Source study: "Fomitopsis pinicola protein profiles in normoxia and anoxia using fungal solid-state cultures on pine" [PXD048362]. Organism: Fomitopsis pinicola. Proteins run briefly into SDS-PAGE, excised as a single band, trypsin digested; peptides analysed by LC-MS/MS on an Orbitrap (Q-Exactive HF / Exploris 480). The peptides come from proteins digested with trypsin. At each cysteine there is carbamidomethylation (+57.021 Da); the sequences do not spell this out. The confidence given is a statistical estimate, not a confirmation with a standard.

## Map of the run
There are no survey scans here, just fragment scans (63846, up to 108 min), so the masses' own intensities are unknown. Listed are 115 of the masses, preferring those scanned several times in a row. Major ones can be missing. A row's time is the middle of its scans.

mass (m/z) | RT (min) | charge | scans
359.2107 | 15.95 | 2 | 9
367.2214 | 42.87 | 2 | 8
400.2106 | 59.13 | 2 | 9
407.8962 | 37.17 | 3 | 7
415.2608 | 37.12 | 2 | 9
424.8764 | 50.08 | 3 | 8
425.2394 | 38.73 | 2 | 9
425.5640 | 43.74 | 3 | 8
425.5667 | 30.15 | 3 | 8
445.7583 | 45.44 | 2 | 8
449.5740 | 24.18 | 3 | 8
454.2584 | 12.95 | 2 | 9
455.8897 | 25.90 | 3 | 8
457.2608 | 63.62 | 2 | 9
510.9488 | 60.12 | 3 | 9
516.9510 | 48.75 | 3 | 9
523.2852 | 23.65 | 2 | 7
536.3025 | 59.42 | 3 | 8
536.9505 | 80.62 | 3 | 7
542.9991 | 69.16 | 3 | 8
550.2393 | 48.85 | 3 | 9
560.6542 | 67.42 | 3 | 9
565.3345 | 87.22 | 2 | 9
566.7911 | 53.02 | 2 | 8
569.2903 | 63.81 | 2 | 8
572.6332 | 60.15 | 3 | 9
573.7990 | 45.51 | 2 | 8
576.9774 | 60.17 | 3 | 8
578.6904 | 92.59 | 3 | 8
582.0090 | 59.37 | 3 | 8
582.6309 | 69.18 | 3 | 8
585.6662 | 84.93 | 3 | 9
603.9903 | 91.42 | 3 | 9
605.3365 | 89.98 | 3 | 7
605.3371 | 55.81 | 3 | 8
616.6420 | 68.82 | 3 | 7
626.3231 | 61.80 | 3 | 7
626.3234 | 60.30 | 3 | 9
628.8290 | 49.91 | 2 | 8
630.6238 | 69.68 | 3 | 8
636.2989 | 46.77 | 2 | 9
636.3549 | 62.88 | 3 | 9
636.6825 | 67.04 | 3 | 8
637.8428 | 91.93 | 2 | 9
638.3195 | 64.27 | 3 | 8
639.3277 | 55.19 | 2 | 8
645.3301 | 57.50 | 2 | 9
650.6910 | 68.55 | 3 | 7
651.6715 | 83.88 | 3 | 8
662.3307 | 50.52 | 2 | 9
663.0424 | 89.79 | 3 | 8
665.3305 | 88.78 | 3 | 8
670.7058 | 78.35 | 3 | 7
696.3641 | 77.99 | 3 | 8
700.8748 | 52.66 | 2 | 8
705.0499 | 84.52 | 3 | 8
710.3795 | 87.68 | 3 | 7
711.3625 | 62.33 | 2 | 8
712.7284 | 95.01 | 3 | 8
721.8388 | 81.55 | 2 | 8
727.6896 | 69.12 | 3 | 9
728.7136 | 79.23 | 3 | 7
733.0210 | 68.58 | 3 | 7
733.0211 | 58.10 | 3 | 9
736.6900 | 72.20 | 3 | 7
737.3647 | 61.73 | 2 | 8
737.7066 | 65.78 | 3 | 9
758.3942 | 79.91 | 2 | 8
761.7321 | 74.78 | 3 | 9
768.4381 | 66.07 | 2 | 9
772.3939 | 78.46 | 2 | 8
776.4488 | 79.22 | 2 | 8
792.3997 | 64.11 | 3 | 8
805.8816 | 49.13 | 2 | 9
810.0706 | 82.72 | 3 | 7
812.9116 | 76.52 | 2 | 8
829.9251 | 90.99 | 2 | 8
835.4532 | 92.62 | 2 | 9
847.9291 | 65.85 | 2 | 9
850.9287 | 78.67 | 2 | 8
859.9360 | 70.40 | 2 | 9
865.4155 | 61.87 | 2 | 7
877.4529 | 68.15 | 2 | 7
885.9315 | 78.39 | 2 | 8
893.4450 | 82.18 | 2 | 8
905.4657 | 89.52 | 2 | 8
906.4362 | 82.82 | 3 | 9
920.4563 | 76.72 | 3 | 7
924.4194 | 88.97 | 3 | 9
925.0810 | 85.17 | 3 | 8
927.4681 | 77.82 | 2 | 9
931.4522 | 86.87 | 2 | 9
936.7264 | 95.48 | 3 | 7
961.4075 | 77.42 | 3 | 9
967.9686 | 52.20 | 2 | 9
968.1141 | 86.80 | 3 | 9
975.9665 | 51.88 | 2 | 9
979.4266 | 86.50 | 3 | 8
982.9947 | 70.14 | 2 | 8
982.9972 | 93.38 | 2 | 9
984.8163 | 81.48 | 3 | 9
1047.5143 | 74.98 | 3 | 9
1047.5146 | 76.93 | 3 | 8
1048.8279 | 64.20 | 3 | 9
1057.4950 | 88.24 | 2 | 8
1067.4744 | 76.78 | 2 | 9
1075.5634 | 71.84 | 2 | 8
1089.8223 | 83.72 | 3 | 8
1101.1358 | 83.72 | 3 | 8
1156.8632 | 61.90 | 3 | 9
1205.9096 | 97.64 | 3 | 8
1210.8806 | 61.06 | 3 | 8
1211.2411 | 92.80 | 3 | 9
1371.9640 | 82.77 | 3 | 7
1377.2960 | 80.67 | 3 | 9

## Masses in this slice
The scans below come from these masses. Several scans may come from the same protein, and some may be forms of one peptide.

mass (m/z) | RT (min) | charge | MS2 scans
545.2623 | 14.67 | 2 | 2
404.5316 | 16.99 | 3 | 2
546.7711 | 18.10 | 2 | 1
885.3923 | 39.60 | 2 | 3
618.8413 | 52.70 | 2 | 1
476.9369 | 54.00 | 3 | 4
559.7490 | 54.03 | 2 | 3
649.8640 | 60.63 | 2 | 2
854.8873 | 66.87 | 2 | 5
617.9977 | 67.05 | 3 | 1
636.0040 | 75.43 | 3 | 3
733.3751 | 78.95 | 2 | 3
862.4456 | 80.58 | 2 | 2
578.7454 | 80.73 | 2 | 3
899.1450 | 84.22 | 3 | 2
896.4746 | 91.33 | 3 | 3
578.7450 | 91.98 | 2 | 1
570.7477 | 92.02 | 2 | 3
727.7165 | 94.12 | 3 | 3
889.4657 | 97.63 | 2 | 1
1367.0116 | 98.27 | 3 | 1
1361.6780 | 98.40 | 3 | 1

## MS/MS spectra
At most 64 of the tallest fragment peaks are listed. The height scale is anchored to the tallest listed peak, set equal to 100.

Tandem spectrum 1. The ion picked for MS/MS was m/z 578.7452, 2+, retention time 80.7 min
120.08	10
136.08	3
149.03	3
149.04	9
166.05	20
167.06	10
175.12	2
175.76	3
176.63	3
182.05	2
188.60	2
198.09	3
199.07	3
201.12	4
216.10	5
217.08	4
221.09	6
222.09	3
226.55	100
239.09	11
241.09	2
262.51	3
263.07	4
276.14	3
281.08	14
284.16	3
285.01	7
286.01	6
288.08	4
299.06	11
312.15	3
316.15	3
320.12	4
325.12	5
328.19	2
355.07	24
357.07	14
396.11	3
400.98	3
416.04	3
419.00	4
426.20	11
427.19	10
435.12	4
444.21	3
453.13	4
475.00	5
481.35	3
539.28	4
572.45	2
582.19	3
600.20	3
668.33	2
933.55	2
Peak labels: y1 +M(ox) = 166.05, y2 +D = 281.08, y3 +D = 396.11, y4 +G = 453.13, y5 +F = 600.20, b2 +QS = 216.10, b4 +ID = 444.21, y2-CH4SO = 217.08, y2-H2O = 263.07, y4-H2O = 435.12, y5-H2O = 582.19, b2-H2O = 198.09, b2-NH3 = 199.07, b3-NH3 = 312.15, b4-H2O = 426.20, b4-NH3 = 427.19, b5-H2O = 539.28, int(GDD) = 288.08, int(SID) = 316.15, int(FGD) = 320.12, imm. F = 120.08
Sequence: QSIDIFGDDM(ox)
Probability: 99%
From: Arabinogalactan endo-beta-1,4-galactanase (FOMPIDRAFT_85818, S8DTT3, Fomitopsis schrenkii)

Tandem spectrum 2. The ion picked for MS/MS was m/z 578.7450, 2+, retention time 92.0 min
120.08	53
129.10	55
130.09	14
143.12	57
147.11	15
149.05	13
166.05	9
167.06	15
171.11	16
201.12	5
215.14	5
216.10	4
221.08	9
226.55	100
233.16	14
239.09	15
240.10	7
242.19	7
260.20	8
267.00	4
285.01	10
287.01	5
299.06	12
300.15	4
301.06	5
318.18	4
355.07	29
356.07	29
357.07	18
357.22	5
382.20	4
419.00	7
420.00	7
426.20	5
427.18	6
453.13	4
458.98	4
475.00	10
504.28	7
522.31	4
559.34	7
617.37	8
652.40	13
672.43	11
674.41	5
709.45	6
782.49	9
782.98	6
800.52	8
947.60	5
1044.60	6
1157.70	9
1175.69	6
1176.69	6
The same precursor as scan 1, but 11 min later. Recurring here: that scan's b2, y1 and y4.
Peak labels: y1 +M(ox) = 166.05, y4 +GDD = 453.13, b2 +QS = 216.10, b4-H2O = 426.20, b4-NH3 = 427.18, imm. F = 120.08
Sequence: QSIDIFGDDM(ox)
Probability: 90%
From: Arabinogalactan endo-beta-1,4-galactanase (FOMPIDRAFT_85818, S8DTT3, Fomitopsis schrenkii)
Probable second peptide in the scan: AVFLKDLFKLEGLLK (3+), giving y1 = 147.11, b2 = 171.11, y2 = 260.20, b3 = 318.18, y5 = 559.34, y6 = 672.43, y7 = 800.52, y8 = 947.60

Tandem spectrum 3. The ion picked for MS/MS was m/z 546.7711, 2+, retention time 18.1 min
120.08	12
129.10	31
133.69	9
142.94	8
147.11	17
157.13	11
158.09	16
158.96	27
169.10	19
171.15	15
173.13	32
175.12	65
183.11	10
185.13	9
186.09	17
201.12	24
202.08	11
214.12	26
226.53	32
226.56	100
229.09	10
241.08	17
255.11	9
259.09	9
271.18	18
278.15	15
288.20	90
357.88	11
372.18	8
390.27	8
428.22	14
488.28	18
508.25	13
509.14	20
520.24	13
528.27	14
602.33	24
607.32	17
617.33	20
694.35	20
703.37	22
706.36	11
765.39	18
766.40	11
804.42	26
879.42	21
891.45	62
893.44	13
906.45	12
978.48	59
Peak labels: y1 +K = 147.11, y2 +M = 278.15, y4 +TE = 508.25, y5 +V = 607.32, y6 +S = 694.35, y7 +A = 765.39, y8 +N = 879.42, b2 +VN = 214.12, y1-H2O = 129.10
Sequence: VNNASVTEMK
Probability: 90%
From: Signal peptidase complex subunit 2 (FOMPIDRAFT_1022959, S8FV46, Fomitopsis schrenkii)
Probable second peptide in the scan: LSSTTNAEIR (2+), giving y1 = 175.12, b2 = 201.12, y2 = 288.20, y4 = 488.28, y5 = 602.33, y7 = 804.42, y8 = 891.45

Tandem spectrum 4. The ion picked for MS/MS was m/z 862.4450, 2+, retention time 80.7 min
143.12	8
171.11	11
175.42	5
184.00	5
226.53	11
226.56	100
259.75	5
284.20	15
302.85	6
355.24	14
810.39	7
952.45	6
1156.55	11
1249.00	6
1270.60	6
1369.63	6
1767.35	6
Peak labels: y7 = 810.39, y9 +AA = 952.45, y11 +GF = 1156.55, y12 +N = 1270.60, y13 +V = 1369.63, b2 +AV = 171.11, b3 +L = 284.20, b4 +A = 355.24, a2 = 143.12
Sequence: AVLAVNGFAADGNMFVK
Probability: 90%
From: Proteasome subunit beta (FOMPIDRAFT_162367, S8FA94, Fomitopsis schrenkii)

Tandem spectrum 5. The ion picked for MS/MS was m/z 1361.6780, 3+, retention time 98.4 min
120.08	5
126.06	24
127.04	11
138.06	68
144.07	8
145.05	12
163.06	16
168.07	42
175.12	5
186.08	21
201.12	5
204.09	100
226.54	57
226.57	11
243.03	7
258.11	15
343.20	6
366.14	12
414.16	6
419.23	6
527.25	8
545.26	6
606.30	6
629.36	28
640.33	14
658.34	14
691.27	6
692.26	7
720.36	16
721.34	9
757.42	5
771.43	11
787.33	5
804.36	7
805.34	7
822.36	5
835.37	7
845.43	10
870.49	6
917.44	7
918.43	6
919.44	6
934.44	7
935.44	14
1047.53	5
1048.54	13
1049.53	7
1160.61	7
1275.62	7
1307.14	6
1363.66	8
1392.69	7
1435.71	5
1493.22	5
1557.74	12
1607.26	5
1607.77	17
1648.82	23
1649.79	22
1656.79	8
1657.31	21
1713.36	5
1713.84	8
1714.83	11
Peak labels: y1 +R = 175.12, y6 = 606.30, y7 +N = 720.36, y8 +D = 835.37, y9 +V = 934.44, y10 +L = 1047.53, y11 +I = 1160.61, y12 +D = 1275.62, y15 +PFE = 1648.82, y24 2+ = 1307.14, y25 2+ +I = 1363.66, y27 2+ +SG = 1435.71, y28 2+ +D = 1493.22, y29 2+ +E = 1557.74, y30 2+ +V = 1607.26, y31 2+ +V = 1656.79, y32 2+ +I = 1713.36, b3 +AAD = 258.11, b6 +ISS = 545.26, b7 +L = 658.34, b8 +I = 771.43, b9 +V = 870.49, b6-H2O = 527.25, b7-H2O = 640.33, imm. F = 120.08, y30 2+ isotope = 1607.77
Sequence: AADISSLIVVEDSGISYSQNGVTKPFEDILVDNGMTAAR
Probability: 99%
From: Arabinogalactan endo-beta-1,4-galactanase (FOMPIDRAFT_85818, S8DTT3, Fomitopsis schrenkii)

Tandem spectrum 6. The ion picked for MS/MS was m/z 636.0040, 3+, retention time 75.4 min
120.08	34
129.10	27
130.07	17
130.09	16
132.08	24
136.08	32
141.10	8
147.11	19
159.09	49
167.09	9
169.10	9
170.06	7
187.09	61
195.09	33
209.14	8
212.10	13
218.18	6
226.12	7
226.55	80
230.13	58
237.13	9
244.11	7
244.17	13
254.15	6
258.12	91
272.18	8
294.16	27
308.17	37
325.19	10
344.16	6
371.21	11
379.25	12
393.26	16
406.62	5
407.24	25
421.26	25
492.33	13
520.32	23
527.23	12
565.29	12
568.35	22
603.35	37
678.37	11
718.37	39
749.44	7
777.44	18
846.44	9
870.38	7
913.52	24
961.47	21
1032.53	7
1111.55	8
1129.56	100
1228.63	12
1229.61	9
Peak labels: y1 +K = 147.11, y6 = 603.35, y7 +D = 718.37, y9 +GW = 961.47, y11 +PA = 1129.56, y11 2+ = 565.29, y12 +V = 1228.63, b2 +AW = 258.12, b3 +I = 371.21, b6 +LGH = 678.37, b7 +V = 777.44, y1-H2O = 129.10, y1-NH3 = 130.09, y11-H2O = 1111.55, a2 = 230.13, a7 = 749.44, int(PA-CO) = 141.10, int(GH-CO) = 167.09, int(PA) = 169.10, int(GH) = 195.09, int(HV-CO) = 209.14, int(PAG) = 226.12, int(HV) = 237.13, int(GW) = 244.11, int(GHV) = 294.16, int(LGH) = 308.17, int(VPAG) = 325.19, int(GTNA) = 344.16, int(LGHV) = 407.24, int(ILGH) = 421.26, int(PAGWD) = 527.23, imm. W = 159.09
Sequence: AWILGHVPAGWDGTNALK
Probability: 99%
From: Sphingomyelin phosphodiesterase (FOMPIDRAFT_1161486, S8EEA9, Fomitopsis schrenkii)

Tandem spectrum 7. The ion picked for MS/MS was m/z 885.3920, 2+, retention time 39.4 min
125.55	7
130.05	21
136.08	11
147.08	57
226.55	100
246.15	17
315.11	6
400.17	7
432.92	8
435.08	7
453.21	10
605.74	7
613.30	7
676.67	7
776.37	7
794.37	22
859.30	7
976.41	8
Peak labels: y1 +Q = 147.08, y2 +V = 246.15, y8 = 794.37, b11 = 976.41, y1-NH3 = 130.05, y8-H2O = 776.37, b8-H2O = 613.30, imm. Y = 136.08
Sequence: SGSASVAAANCPSGYGSVQ
Probability: 60%
Not ruled out: none of these (confidence 40%)
From: Sphingomyelin phosphodiesterase (FOMPIDRAFT_1161486, S8EEA9, Fomitopsis schrenkii), if the peptide is right

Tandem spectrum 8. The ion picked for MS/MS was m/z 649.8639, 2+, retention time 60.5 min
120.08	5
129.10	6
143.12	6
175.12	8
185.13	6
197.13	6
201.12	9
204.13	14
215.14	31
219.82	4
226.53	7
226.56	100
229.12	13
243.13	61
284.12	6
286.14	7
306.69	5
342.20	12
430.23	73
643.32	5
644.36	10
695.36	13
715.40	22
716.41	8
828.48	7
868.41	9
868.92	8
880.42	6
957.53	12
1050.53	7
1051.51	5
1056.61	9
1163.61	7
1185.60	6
Peak labels: y2 +GK = 204.13, y4 +PE = 430.23, y6 +TI = 644.36, y7 +A = 715.40, y8 +L = 828.48, y9 +E = 957.53, y10 +V = 1056.61, b2 +IE = 243.13, b3 +V = 342.20, y1-H2O = 129.10, a2 = 215.14, int(LA) = 185.13, int(EV-CO) = 201.12, int(EV) = 229.12, int(PEG) = 284.12
Sequence: IEVELATIPEGK
Probability: 99%
From: Cytochrome b-c1 complex subunit Rieske, mitochondrial (FOMPIDRAFT_1022014, S8FT46, Fomitopsis schrenkii)

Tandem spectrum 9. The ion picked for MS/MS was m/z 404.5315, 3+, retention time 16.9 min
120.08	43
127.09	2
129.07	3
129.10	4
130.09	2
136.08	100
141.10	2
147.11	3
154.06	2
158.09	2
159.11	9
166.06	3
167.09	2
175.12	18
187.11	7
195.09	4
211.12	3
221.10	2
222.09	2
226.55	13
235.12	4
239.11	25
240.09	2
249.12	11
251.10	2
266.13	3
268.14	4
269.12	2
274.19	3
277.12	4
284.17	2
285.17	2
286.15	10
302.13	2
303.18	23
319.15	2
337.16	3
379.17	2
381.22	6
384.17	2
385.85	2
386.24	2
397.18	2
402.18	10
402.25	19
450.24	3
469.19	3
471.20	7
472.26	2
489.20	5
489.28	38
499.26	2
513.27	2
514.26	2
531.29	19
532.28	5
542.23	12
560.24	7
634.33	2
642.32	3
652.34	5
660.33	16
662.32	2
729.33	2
Peak labels: y1 +R = 175.12, y2 +Q = 303.18, y3 +V = 402.25, y4 +S = 489.28, y5 +Y = 652.34, b2 +TH = 239.11, b3 +Y = 402.18, b4 +S = 489.20, b5 +A = 560.24, y1-NH3 = 158.09, y2-H2O = 285.17, y2-NH3 = 286.15, y4-NH3 = 472.26, y5-H2O = 634.33, b2-H2O = 221.10, b3-H2O = 384.17, b4-H2O = 471.20, b5-H2O = 542.23, a2 = 211.12, int(SV-CO) = 159.11, int(SV) = 187.11, int(YS) = 251.10, imm. Y = 136.08
Sequence: THYSAYSVQR
Probability: 99%
From: Sphingomyelin phosphodiesterase (FOMPIDRAFT_1161486, S8EEA9, Fomitopsis schrenkii)

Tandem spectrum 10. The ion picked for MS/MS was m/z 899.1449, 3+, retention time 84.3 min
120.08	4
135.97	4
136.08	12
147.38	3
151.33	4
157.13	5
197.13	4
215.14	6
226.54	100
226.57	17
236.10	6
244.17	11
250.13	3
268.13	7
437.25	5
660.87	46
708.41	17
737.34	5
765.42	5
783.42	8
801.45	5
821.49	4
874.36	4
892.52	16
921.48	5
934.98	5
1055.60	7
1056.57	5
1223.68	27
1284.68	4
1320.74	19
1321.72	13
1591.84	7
Peak labels: y3 +YVR = 437.25, y6 +GLT = 708.41, y7 +L = 821.49, y8 +A = 892.52, y9 +Y = 1055.60, y11 +PA = 1223.68, y12 +P = 1320.74, y12 2+ = 660.87, y15 +PSS = 1591.84, b2 +IT = 215.14, b2-H2O = 197.13, imm. Y = 136.08
Sequence: ITLTSTTTPSTPSSPPAYALGLTYVR
Probability: 90%
From: Signal peptidase complex subunit 2 (FOMPIDRAFT_1022959, S8FV46, Fomitopsis schrenkii)

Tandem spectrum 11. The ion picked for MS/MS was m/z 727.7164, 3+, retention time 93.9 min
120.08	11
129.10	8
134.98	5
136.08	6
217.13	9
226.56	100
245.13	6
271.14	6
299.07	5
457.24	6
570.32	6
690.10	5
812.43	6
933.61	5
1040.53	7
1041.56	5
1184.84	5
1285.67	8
Peak labels: y3 +YFK = 457.24, y4 +I = 570.32, y6 +NQ = 812.43, y8 +LD = 1040.53, b4 = 271.14, y1-H2O = 129.10, imm. F = 120.08, imm. Y = 136.08
Sequence: AAGAAQSLVQPFLDNQIYFK
Probability: 90%
From: Proteasome subunit beta (FOMPIDRAFT_162367, S8FA94, Fomitopsis schrenkii)

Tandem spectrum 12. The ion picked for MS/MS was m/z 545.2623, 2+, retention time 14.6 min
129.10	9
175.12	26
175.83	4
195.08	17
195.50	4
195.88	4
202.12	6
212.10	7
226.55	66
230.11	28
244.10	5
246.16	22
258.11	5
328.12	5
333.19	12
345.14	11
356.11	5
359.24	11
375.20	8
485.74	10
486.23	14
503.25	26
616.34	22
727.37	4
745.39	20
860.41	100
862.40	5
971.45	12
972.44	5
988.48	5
Peak labels: y1 +R = 175.12, y2 +A = 246.16, y3 +E = 375.20, y4 +Q = 503.25, y5 +I = 616.34, y6 +E = 745.39, y7 +D = 860.41, y8 +Q = 988.48, b2 +TQ = 230.11, b3 +D = 345.14, y4-NH3 = 486.23, y6-H2O = 727.37, y8-NH3 = 971.45, y8-H2O 2+ = 485.74, b2-H2O = 212.10, a2 = 202.12, int(QD) = 244.10, int(QE) = 258.11
Sequence: TQDEIQEAR
Probability: 99%
From: Cytochrome b-c1 complex subunit Rieske, mitochondrial (FOMPIDRAFT_1022014, S8FT46, Fomitopsis schrenkii)

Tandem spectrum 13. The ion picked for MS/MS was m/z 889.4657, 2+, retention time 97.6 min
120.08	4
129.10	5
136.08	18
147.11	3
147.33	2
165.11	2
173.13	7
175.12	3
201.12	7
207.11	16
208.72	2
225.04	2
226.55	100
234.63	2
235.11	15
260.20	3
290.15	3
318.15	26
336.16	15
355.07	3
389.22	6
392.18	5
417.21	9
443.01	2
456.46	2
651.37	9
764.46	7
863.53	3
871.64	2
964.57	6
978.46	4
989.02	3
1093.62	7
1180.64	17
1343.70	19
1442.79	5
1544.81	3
Peak labels: y1 +K = 147.11, y2 +L = 260.20, y5 +YDL = 651.37, y6 +L = 764.46, y7 +V = 863.53, y8 +T = 964.57, y9 +E = 1093.62, y10 +S = 1180.64, y11 +Y = 1343.70, y12 +V = 1442.79, b2 +AY = 235.11, b3 +T = 336.16, y1-H2O = 129.10, b3-H2O = 318.15, b4-H2O = 417.21, a2 = 207.11, int(TV-CO) = 173.13, int(TV) = 201.12, int(LYD) = 392.18, imm. Y = 136.08
Sequence: AYTVYSETVLYDLLK
Probability: 99%
From: Sphingomyelin phosphodiesterase (FOMPIDRAFT_1161486, S8EEA9, Fomitopsis schrenkii)

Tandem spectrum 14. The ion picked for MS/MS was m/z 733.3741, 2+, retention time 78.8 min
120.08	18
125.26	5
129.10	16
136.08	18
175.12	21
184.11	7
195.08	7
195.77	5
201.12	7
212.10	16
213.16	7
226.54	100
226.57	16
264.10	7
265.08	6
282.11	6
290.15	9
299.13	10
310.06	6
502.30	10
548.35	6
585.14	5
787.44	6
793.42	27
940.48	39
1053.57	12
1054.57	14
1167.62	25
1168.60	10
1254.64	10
Peak labels: y1 +R = 175.12, y2 +D = 290.15, y4 +IV = 502.30, y6 +YQ = 793.42, y7 +F = 940.48, y8 +L = 1053.57, y9 +N = 1167.62, y10 +S = 1254.64, b2 +NP = 212.10, b3 +S = 299.13, b2-NH3 = 195.08, b3-NH3 = 282.11, a2 = 184.11, int(IV) = 213.16, imm. F = 120.08, imm. Y = 136.08, y8 isotope = 1054.57
Sequence: NPSNLFYQIVDR
Probability: 99%
From: Sphingomyelin phosphodiesterase (FOMPIDRAFT_1161486, S8EEA9, Fomitopsis schrenkii)

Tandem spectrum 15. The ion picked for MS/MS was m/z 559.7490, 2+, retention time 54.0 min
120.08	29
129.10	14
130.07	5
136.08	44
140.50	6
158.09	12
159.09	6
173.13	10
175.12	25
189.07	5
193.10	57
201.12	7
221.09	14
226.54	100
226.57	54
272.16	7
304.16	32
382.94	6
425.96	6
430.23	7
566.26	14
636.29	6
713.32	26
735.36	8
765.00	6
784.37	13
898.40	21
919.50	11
Peak labels: y1 +R = 175.12, y2 +E = 304.16, y4 +FD = 566.26, y5 +F = 713.32, y6 +A = 784.37, y7 +N = 898.40, b2 +GY = 221.09, y1-NH3 = 158.09, a2 = 193.10, imm. F = 120.08, imm. Y = 136.08
Sequence: GYNAFFDER
Probability: 99%
From: Signal peptidase complex subunit 2 (FOMPIDRAFT_1022959, S8FV46, Fomitopsis schrenkii)

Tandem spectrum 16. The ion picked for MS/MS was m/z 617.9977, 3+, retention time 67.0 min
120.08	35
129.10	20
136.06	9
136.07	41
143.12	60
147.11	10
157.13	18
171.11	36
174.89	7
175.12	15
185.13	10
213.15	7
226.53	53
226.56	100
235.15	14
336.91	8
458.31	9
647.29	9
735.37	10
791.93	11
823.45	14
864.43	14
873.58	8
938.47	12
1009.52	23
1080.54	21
Against scan 4, this peptide measures about 128.10 Da heavier. The peaks in common include that scan's b2. Moved by the same mass: that scan's y7 to 938.47 (y8 here), y9 to 1080.54 (y10 here).
Peak labels: y1 +K = 147.11, y7 = 823.45, y8 +D = 938.47, y9 +A = 1009.52, y10 +A = 1080.54, b2 +AV = 171.11, y1-H2O = 129.10, a2 = 143.12, imm. F = 120.08
Sequence: AVLAVNGFAADGNMFVKK
Probability: 90%
From: Proteasome subunit beta (FOMPIDRAFT_162367, S8FA94, Fomitopsis schrenkii)

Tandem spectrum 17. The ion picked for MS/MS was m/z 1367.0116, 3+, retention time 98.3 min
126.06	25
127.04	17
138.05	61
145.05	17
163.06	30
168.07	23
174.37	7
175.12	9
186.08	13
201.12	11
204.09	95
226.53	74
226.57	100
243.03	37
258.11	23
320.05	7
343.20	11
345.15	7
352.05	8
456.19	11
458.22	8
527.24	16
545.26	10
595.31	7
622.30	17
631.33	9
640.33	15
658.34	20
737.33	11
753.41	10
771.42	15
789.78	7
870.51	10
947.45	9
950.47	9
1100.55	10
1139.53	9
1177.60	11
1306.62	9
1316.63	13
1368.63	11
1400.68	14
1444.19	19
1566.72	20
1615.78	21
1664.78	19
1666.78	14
Against scan 5, this peptide measures about 16.00 Da heavier. Shared peaks include scan 5's b3, b6, b7, b8, b9 and y1. Moved by the same mass: scan 5's y6 to 622.30.
Peak labels: y1 +R = 175.12, y6 = 622.30, y15 = 1664.78, b3 +AAD = 258.11, b5 +IS = 458.22, b6 +S = 545.26, b7 +L = 658.34, b8 +I = 771.42, b9 +V = 870.51, y24-NH3 2+ = 1306.62, b6-H2O = 527.24, b7-H2O = 640.33, b8-H2O = 753.41
Sequence: AADISSLIVVEDSGISYSQNGVTKPFEDILVDNGM(ox)TAAR
Probability: 60%
Not ruled out: none of these (confidence 40%)
From: Arabinogalactan endo-beta-1,4-galactanase (FOMPIDRAFT_85818, S8DTT3, Fomitopsis schrenkii), if the peptide is right

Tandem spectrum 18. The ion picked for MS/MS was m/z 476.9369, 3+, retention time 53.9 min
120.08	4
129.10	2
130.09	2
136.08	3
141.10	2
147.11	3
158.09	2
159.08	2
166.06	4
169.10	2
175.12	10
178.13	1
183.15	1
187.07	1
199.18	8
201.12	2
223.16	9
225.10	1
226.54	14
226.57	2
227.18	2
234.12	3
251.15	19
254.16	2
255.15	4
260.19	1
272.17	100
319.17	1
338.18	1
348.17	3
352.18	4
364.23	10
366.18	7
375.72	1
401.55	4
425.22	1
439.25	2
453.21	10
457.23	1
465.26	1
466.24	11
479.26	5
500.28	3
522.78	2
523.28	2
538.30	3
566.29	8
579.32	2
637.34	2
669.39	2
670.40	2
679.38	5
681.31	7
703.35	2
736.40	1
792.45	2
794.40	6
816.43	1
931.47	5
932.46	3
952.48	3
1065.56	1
Peak labels: y1 +R = 175.12, y2 +P = 272.17, y4 +ID = 500.28, y5 +H = 637.34, y5 2+ = 319.17, y6 2+ +L = 375.72, y8 +SD = 952.48, y9 +L = 1065.56, y10 3+ +H = 401.55, b2 +IL = 227.18, b3 +H = 364.23, b6 +LSD = 679.38, b7 +L = 792.45, b8 2+ +H = 465.26, b10 2+ +ID = 579.32, y1-NH3 = 158.09, y2-H2O = 254.16, y2-NH3 = 255.15, a2 = 199.18, int(LS) = 201.12, int(LH-CO) = 223.16, int(LH) = 251.15, int(HLS) = 338.18, int(DLH) = 366.18, int(HLSD) = 453.21, int(DLHI) = 479.26
Sequence: ILHLSDLHIDPR
Probability: 99%
From: Sphingomyelin phosphodiesterase (FOMPIDRAFT_1161486, S8EEA9, Fomitopsis schrenkii)

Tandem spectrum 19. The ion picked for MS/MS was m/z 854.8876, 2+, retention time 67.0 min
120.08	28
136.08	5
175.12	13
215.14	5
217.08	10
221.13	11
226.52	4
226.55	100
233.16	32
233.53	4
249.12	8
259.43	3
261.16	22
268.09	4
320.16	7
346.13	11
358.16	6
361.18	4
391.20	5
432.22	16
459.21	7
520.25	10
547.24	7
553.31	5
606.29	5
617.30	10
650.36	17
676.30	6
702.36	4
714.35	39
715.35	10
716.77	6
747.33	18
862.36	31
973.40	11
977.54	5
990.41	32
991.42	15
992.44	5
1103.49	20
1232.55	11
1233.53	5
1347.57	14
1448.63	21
Peak labels: y1 +R = 175.12, y3 +GE = 361.18, y4 +A = 432.22, y5 +D = 547.24, y6 +E = 676.30, y7 +A = 747.33, y8 +D = 862.36, y9 +Q = 990.41, y10 +L = 1103.49, y11 +E = 1232.55, y12 +D = 1347.57, y13 +T = 1448.63, b2 +FL = 261.16, b5 +TDE = 606.29, y9-NH3 = 973.40, a2 = 233.16, int(LT) = 215.14, int(TD) = 217.08, int(TDE) = 346.13, int(DEL) = 358.16, int(LTDE) = 459.21, imm. F = 120.08
Sequence: FLTDELQDAEDAGER
Probability: 99%
From: Sphingomyelin phosphodiesterase (FOMPIDRAFT_1161486, S8EEA9, Fomitopsis schrenkii)

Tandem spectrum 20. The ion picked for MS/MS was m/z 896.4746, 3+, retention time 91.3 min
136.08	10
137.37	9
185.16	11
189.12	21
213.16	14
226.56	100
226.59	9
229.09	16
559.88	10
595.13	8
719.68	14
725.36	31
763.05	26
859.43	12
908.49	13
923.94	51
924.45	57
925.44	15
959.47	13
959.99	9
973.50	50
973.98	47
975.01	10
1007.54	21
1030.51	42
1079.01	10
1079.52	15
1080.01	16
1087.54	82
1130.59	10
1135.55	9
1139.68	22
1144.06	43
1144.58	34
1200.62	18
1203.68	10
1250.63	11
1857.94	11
Peak labels: y2 +IG = 189.12, b9 = 908.49, b10 +V = 1007.54, b12 +PV = 1203.68, b16 2+ = 859.43, b17 2+ +E = 923.94, b18 2+ +V = 973.50, b19 2+ +N = 1030.51, b20 2+ +N = 1087.54, b21 2+ +L = 1144.06, b22 2+ +L = 1200.62, b20-NH3 2+ = 1079.01, b21-NH3 2+ = 1135.55, int(LV-CO) = 185.16, int(LV) = 213.16, int(NN) = 229.09, b20-NH3 2+ isotope = 1079.52
Sequence: KGPAPTNLEVPVHDFDEVNNLLVIG
Probability: 90%
From: Cytochrome b-c1 complex subunit Rieske, mitochondrial (FOMPIDRAFT_1022014, S8FT46, Fomitopsis schrenkii)

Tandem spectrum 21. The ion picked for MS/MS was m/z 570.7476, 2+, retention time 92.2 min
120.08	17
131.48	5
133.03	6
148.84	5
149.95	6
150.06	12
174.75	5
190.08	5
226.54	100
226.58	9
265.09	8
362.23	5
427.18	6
Peak labels: y1 +M = 150.06, y2 +D = 265.09, b4-NH3 = 427.18, imm. F = 120.08
Sequence: QSIDIFGDDM
Probability: 60%
Not ruled out: none of these (confidence 40%)
From: Arabinogalactan endo-beta-1,4-galactanase (FOMPIDRAFT_85818, S8DTT3, Fomitopsis schrenkii), if the peptide is right

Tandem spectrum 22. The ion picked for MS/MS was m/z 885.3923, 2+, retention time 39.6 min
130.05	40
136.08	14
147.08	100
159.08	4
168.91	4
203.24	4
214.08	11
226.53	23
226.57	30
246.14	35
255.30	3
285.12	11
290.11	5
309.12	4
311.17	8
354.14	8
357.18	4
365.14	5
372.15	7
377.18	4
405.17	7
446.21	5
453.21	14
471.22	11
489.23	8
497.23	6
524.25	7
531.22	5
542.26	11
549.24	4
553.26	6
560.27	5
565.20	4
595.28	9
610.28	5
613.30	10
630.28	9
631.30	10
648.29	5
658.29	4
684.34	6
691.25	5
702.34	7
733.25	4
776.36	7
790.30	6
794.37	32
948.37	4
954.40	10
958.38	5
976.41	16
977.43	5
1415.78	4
Peak labels: y1 +Q = 147.08, y2 +V = 246.14, y5 +YGS = 553.26, y6 +G = 610.28, y8 +PS = 794.37, y9 +C = 954.40, b6 = 489.23, b7 +A = 560.27, b8 +A = 631.30, b9 +A = 702.34, b11 +NC = 976.41, y1-NH3 = 130.05, y8-H2O = 776.36, b3-H2O = 214.08, b4-H2O = 285.12, b5-H2O = 372.15, b6-H2O = 471.22, b7-H2O = 542.26, b8-H2O = 613.30, b9-H2O = 684.34, int(SA) = 159.08, int(SGYG) = 365.14, int(PSGY) = 405.17, imm. Y = 136.08
Sequence: SGSASVAAANCPSGYGSVQ
Probability: 99%
From: Sphingomyelin phosphodiesterase (FOMPIDRAFT_1161486, S8EEA9, Fomitopsis schrenkii)

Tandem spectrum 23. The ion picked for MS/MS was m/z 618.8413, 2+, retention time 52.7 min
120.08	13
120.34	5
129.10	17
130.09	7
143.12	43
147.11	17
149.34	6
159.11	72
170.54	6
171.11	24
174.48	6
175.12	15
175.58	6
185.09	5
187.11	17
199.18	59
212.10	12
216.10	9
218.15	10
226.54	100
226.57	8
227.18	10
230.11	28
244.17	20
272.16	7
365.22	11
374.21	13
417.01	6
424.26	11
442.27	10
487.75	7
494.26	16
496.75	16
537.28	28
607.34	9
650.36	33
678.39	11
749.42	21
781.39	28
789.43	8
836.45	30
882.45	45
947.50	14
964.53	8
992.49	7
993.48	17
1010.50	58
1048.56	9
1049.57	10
Peak labels: y1 +R = 175.12, y3 +AQ = 374.21, y4 +Y = 537.28, y5 +L = 650.36, y6 +M = 781.39, y7 +T = 882.45, y8 +Q = 1010.50, b2 +LI = 227.18, y8-H2O = 992.49, y8-NH3 = 993.48, y8-H2O 2+ = 496.75, a2 = 199.18
Sequence: LIQTMLYAQR
Probability: 99%
From: Proteasome subunit beta (FOMPIDRAFT_162367, S8FA94, Fomitopsis schrenkii)

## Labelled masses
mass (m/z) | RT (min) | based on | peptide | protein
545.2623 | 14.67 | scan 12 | TQDEIQEAR | Cytochrome b-c1 complex subunit Rieske, mitochondrial (S8FT46)
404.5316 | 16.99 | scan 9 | THYSAYSVQR | Sphingomyelin phosphodiesterase (S8EEA9)
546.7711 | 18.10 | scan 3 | VNNASVTEMK | Signal peptidase complex subunit 2 (S8FV46)
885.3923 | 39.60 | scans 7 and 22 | SGSASVAAANCPSGYGSVQ | Sphingomyelin phosphodiesterase (S8EEA9)
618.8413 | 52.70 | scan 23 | LIQTMLYAQR | Proteasome subunit beta (S8FA94)
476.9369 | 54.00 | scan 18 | ILHLSDLHIDPR | Sphingomyelin phosphodiesterase (S8EEA9)
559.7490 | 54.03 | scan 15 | GYNAFFDER | Signal peptidase complex subunit 2 (S8FV46)
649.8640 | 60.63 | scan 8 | IEVELATIPEGK | Cytochrome b-c1 complex subunit Rieske, mitochondrial (S8FT46)
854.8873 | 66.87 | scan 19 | FLTDELQDAEDAGER | Sphingomyelin phosphodiesterase (S8EEA9)
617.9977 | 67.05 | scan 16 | AVLAVNGFAADGNMFVKK | Proteasome subunit beta (S8FA94)
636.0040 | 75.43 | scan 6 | AWILGHVPAGWDGTNALK | Sphingomyelin phosphodiesterase (S8EEA9)
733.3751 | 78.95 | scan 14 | NPSNLFYQIVDR | Sphingomyelin phosphodiesterase (S8EEA9)
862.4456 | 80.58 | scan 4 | AVLAVNGFAADGNMFVK | Proteasome subunit beta (S8FA94)
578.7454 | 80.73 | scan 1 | QSIDIFGDDM(ox) | Arabinogalactan endo-beta-1,4-galactanase (S8DTT3)
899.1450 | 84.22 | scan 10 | ITLTSTTTPSTPSSPPAYALGLTYVR | Signal peptidase complex subunit 2 (S8FV46)
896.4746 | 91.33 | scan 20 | KGPAPTNLEVPVHDFDEVNNLLVIG | Cytochrome b-c1 complex subunit Rieske, mitochondrial (S8FT46)
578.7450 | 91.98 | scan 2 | QSIDIFGDDM(ox) | Arabinogalactan endo-beta-1,4-galactanase (S8DTT3)
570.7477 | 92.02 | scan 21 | QSIDIFGDDM (uncertain) | Arabinogalactan endo-beta-1,4-galactanase (S8DTT3), if the peptide is right
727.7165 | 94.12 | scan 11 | AAGAAQSLVQPFLDNQIYFK | Proteasome subunit beta (S8FA94)
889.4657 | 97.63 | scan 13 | AYTVYSETVLYDLLK | Sphingomyelin phosphodiesterase (S8EEA9)
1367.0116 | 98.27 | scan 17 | AADISSLIVVEDSGISYSQNGVTKPFEDILVDNGM(ox)TAAR (uncertain) | Arabinogalactan endo-beta-1,4-galactanase (S8DTT3), if the peptide is right
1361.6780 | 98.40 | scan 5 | AADISSLIVVEDSGISYSQNGVTKPFEDILVDNGMTAAR | Arabinogalactan endo-beta-1,4-galactanase (S8DTT3)

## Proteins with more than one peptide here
- Scans 1, 2 and 5: 2 peptides of Arabinogalactan endo-beta-1,4-galactanase (FOMPIDRAFT_85818, S8DTT3, Fomitopsis schrenkii). These scans cover residues 22-60 and 351-360 of its 360 residues. Scans 17 and 21 may belong here too.
- Scans 3, 10 and 15: 3 peptides of Signal peptidase complex subunit 2 (FOMPIDRAFT_1022959, S8FV46, Fomitopsis schrenkii). These scans cover residues 50-59, 159-184 and 203-211 of its 236 residues.
- Scans 4, 11, 16 and 23: 4 peptides of Proteasome subunit beta (FOMPIDRAFT_162367, S8FA94, Fomitopsis schrenkii). These scans cover residues 62-79, 103-112 and 149-168 of its 252 residues.
- Scans 6, 9, 13, 14, 18, 19 and 22: 7 peptides of Sphingomyelin phosphodiesterase (FOMPIDRAFT_1161486, S8EEA9, Fomitopsis schrenkii). These scans cover residues 233-244, 330-344, 407-416, 452-496 and 661-679 of its 679 residues. Scan 7 may belong here too.
- Scans 8, 12 and 20: 3 peptides of Cytochrome b-c1 complex subunit Rieske, mitochondrial (FOMPIDRAFT_1022014, S8FT46, Fomitopsis schrenkii). These scans cover residues 157-168, 185-193 and 256-280 of its 280 residues.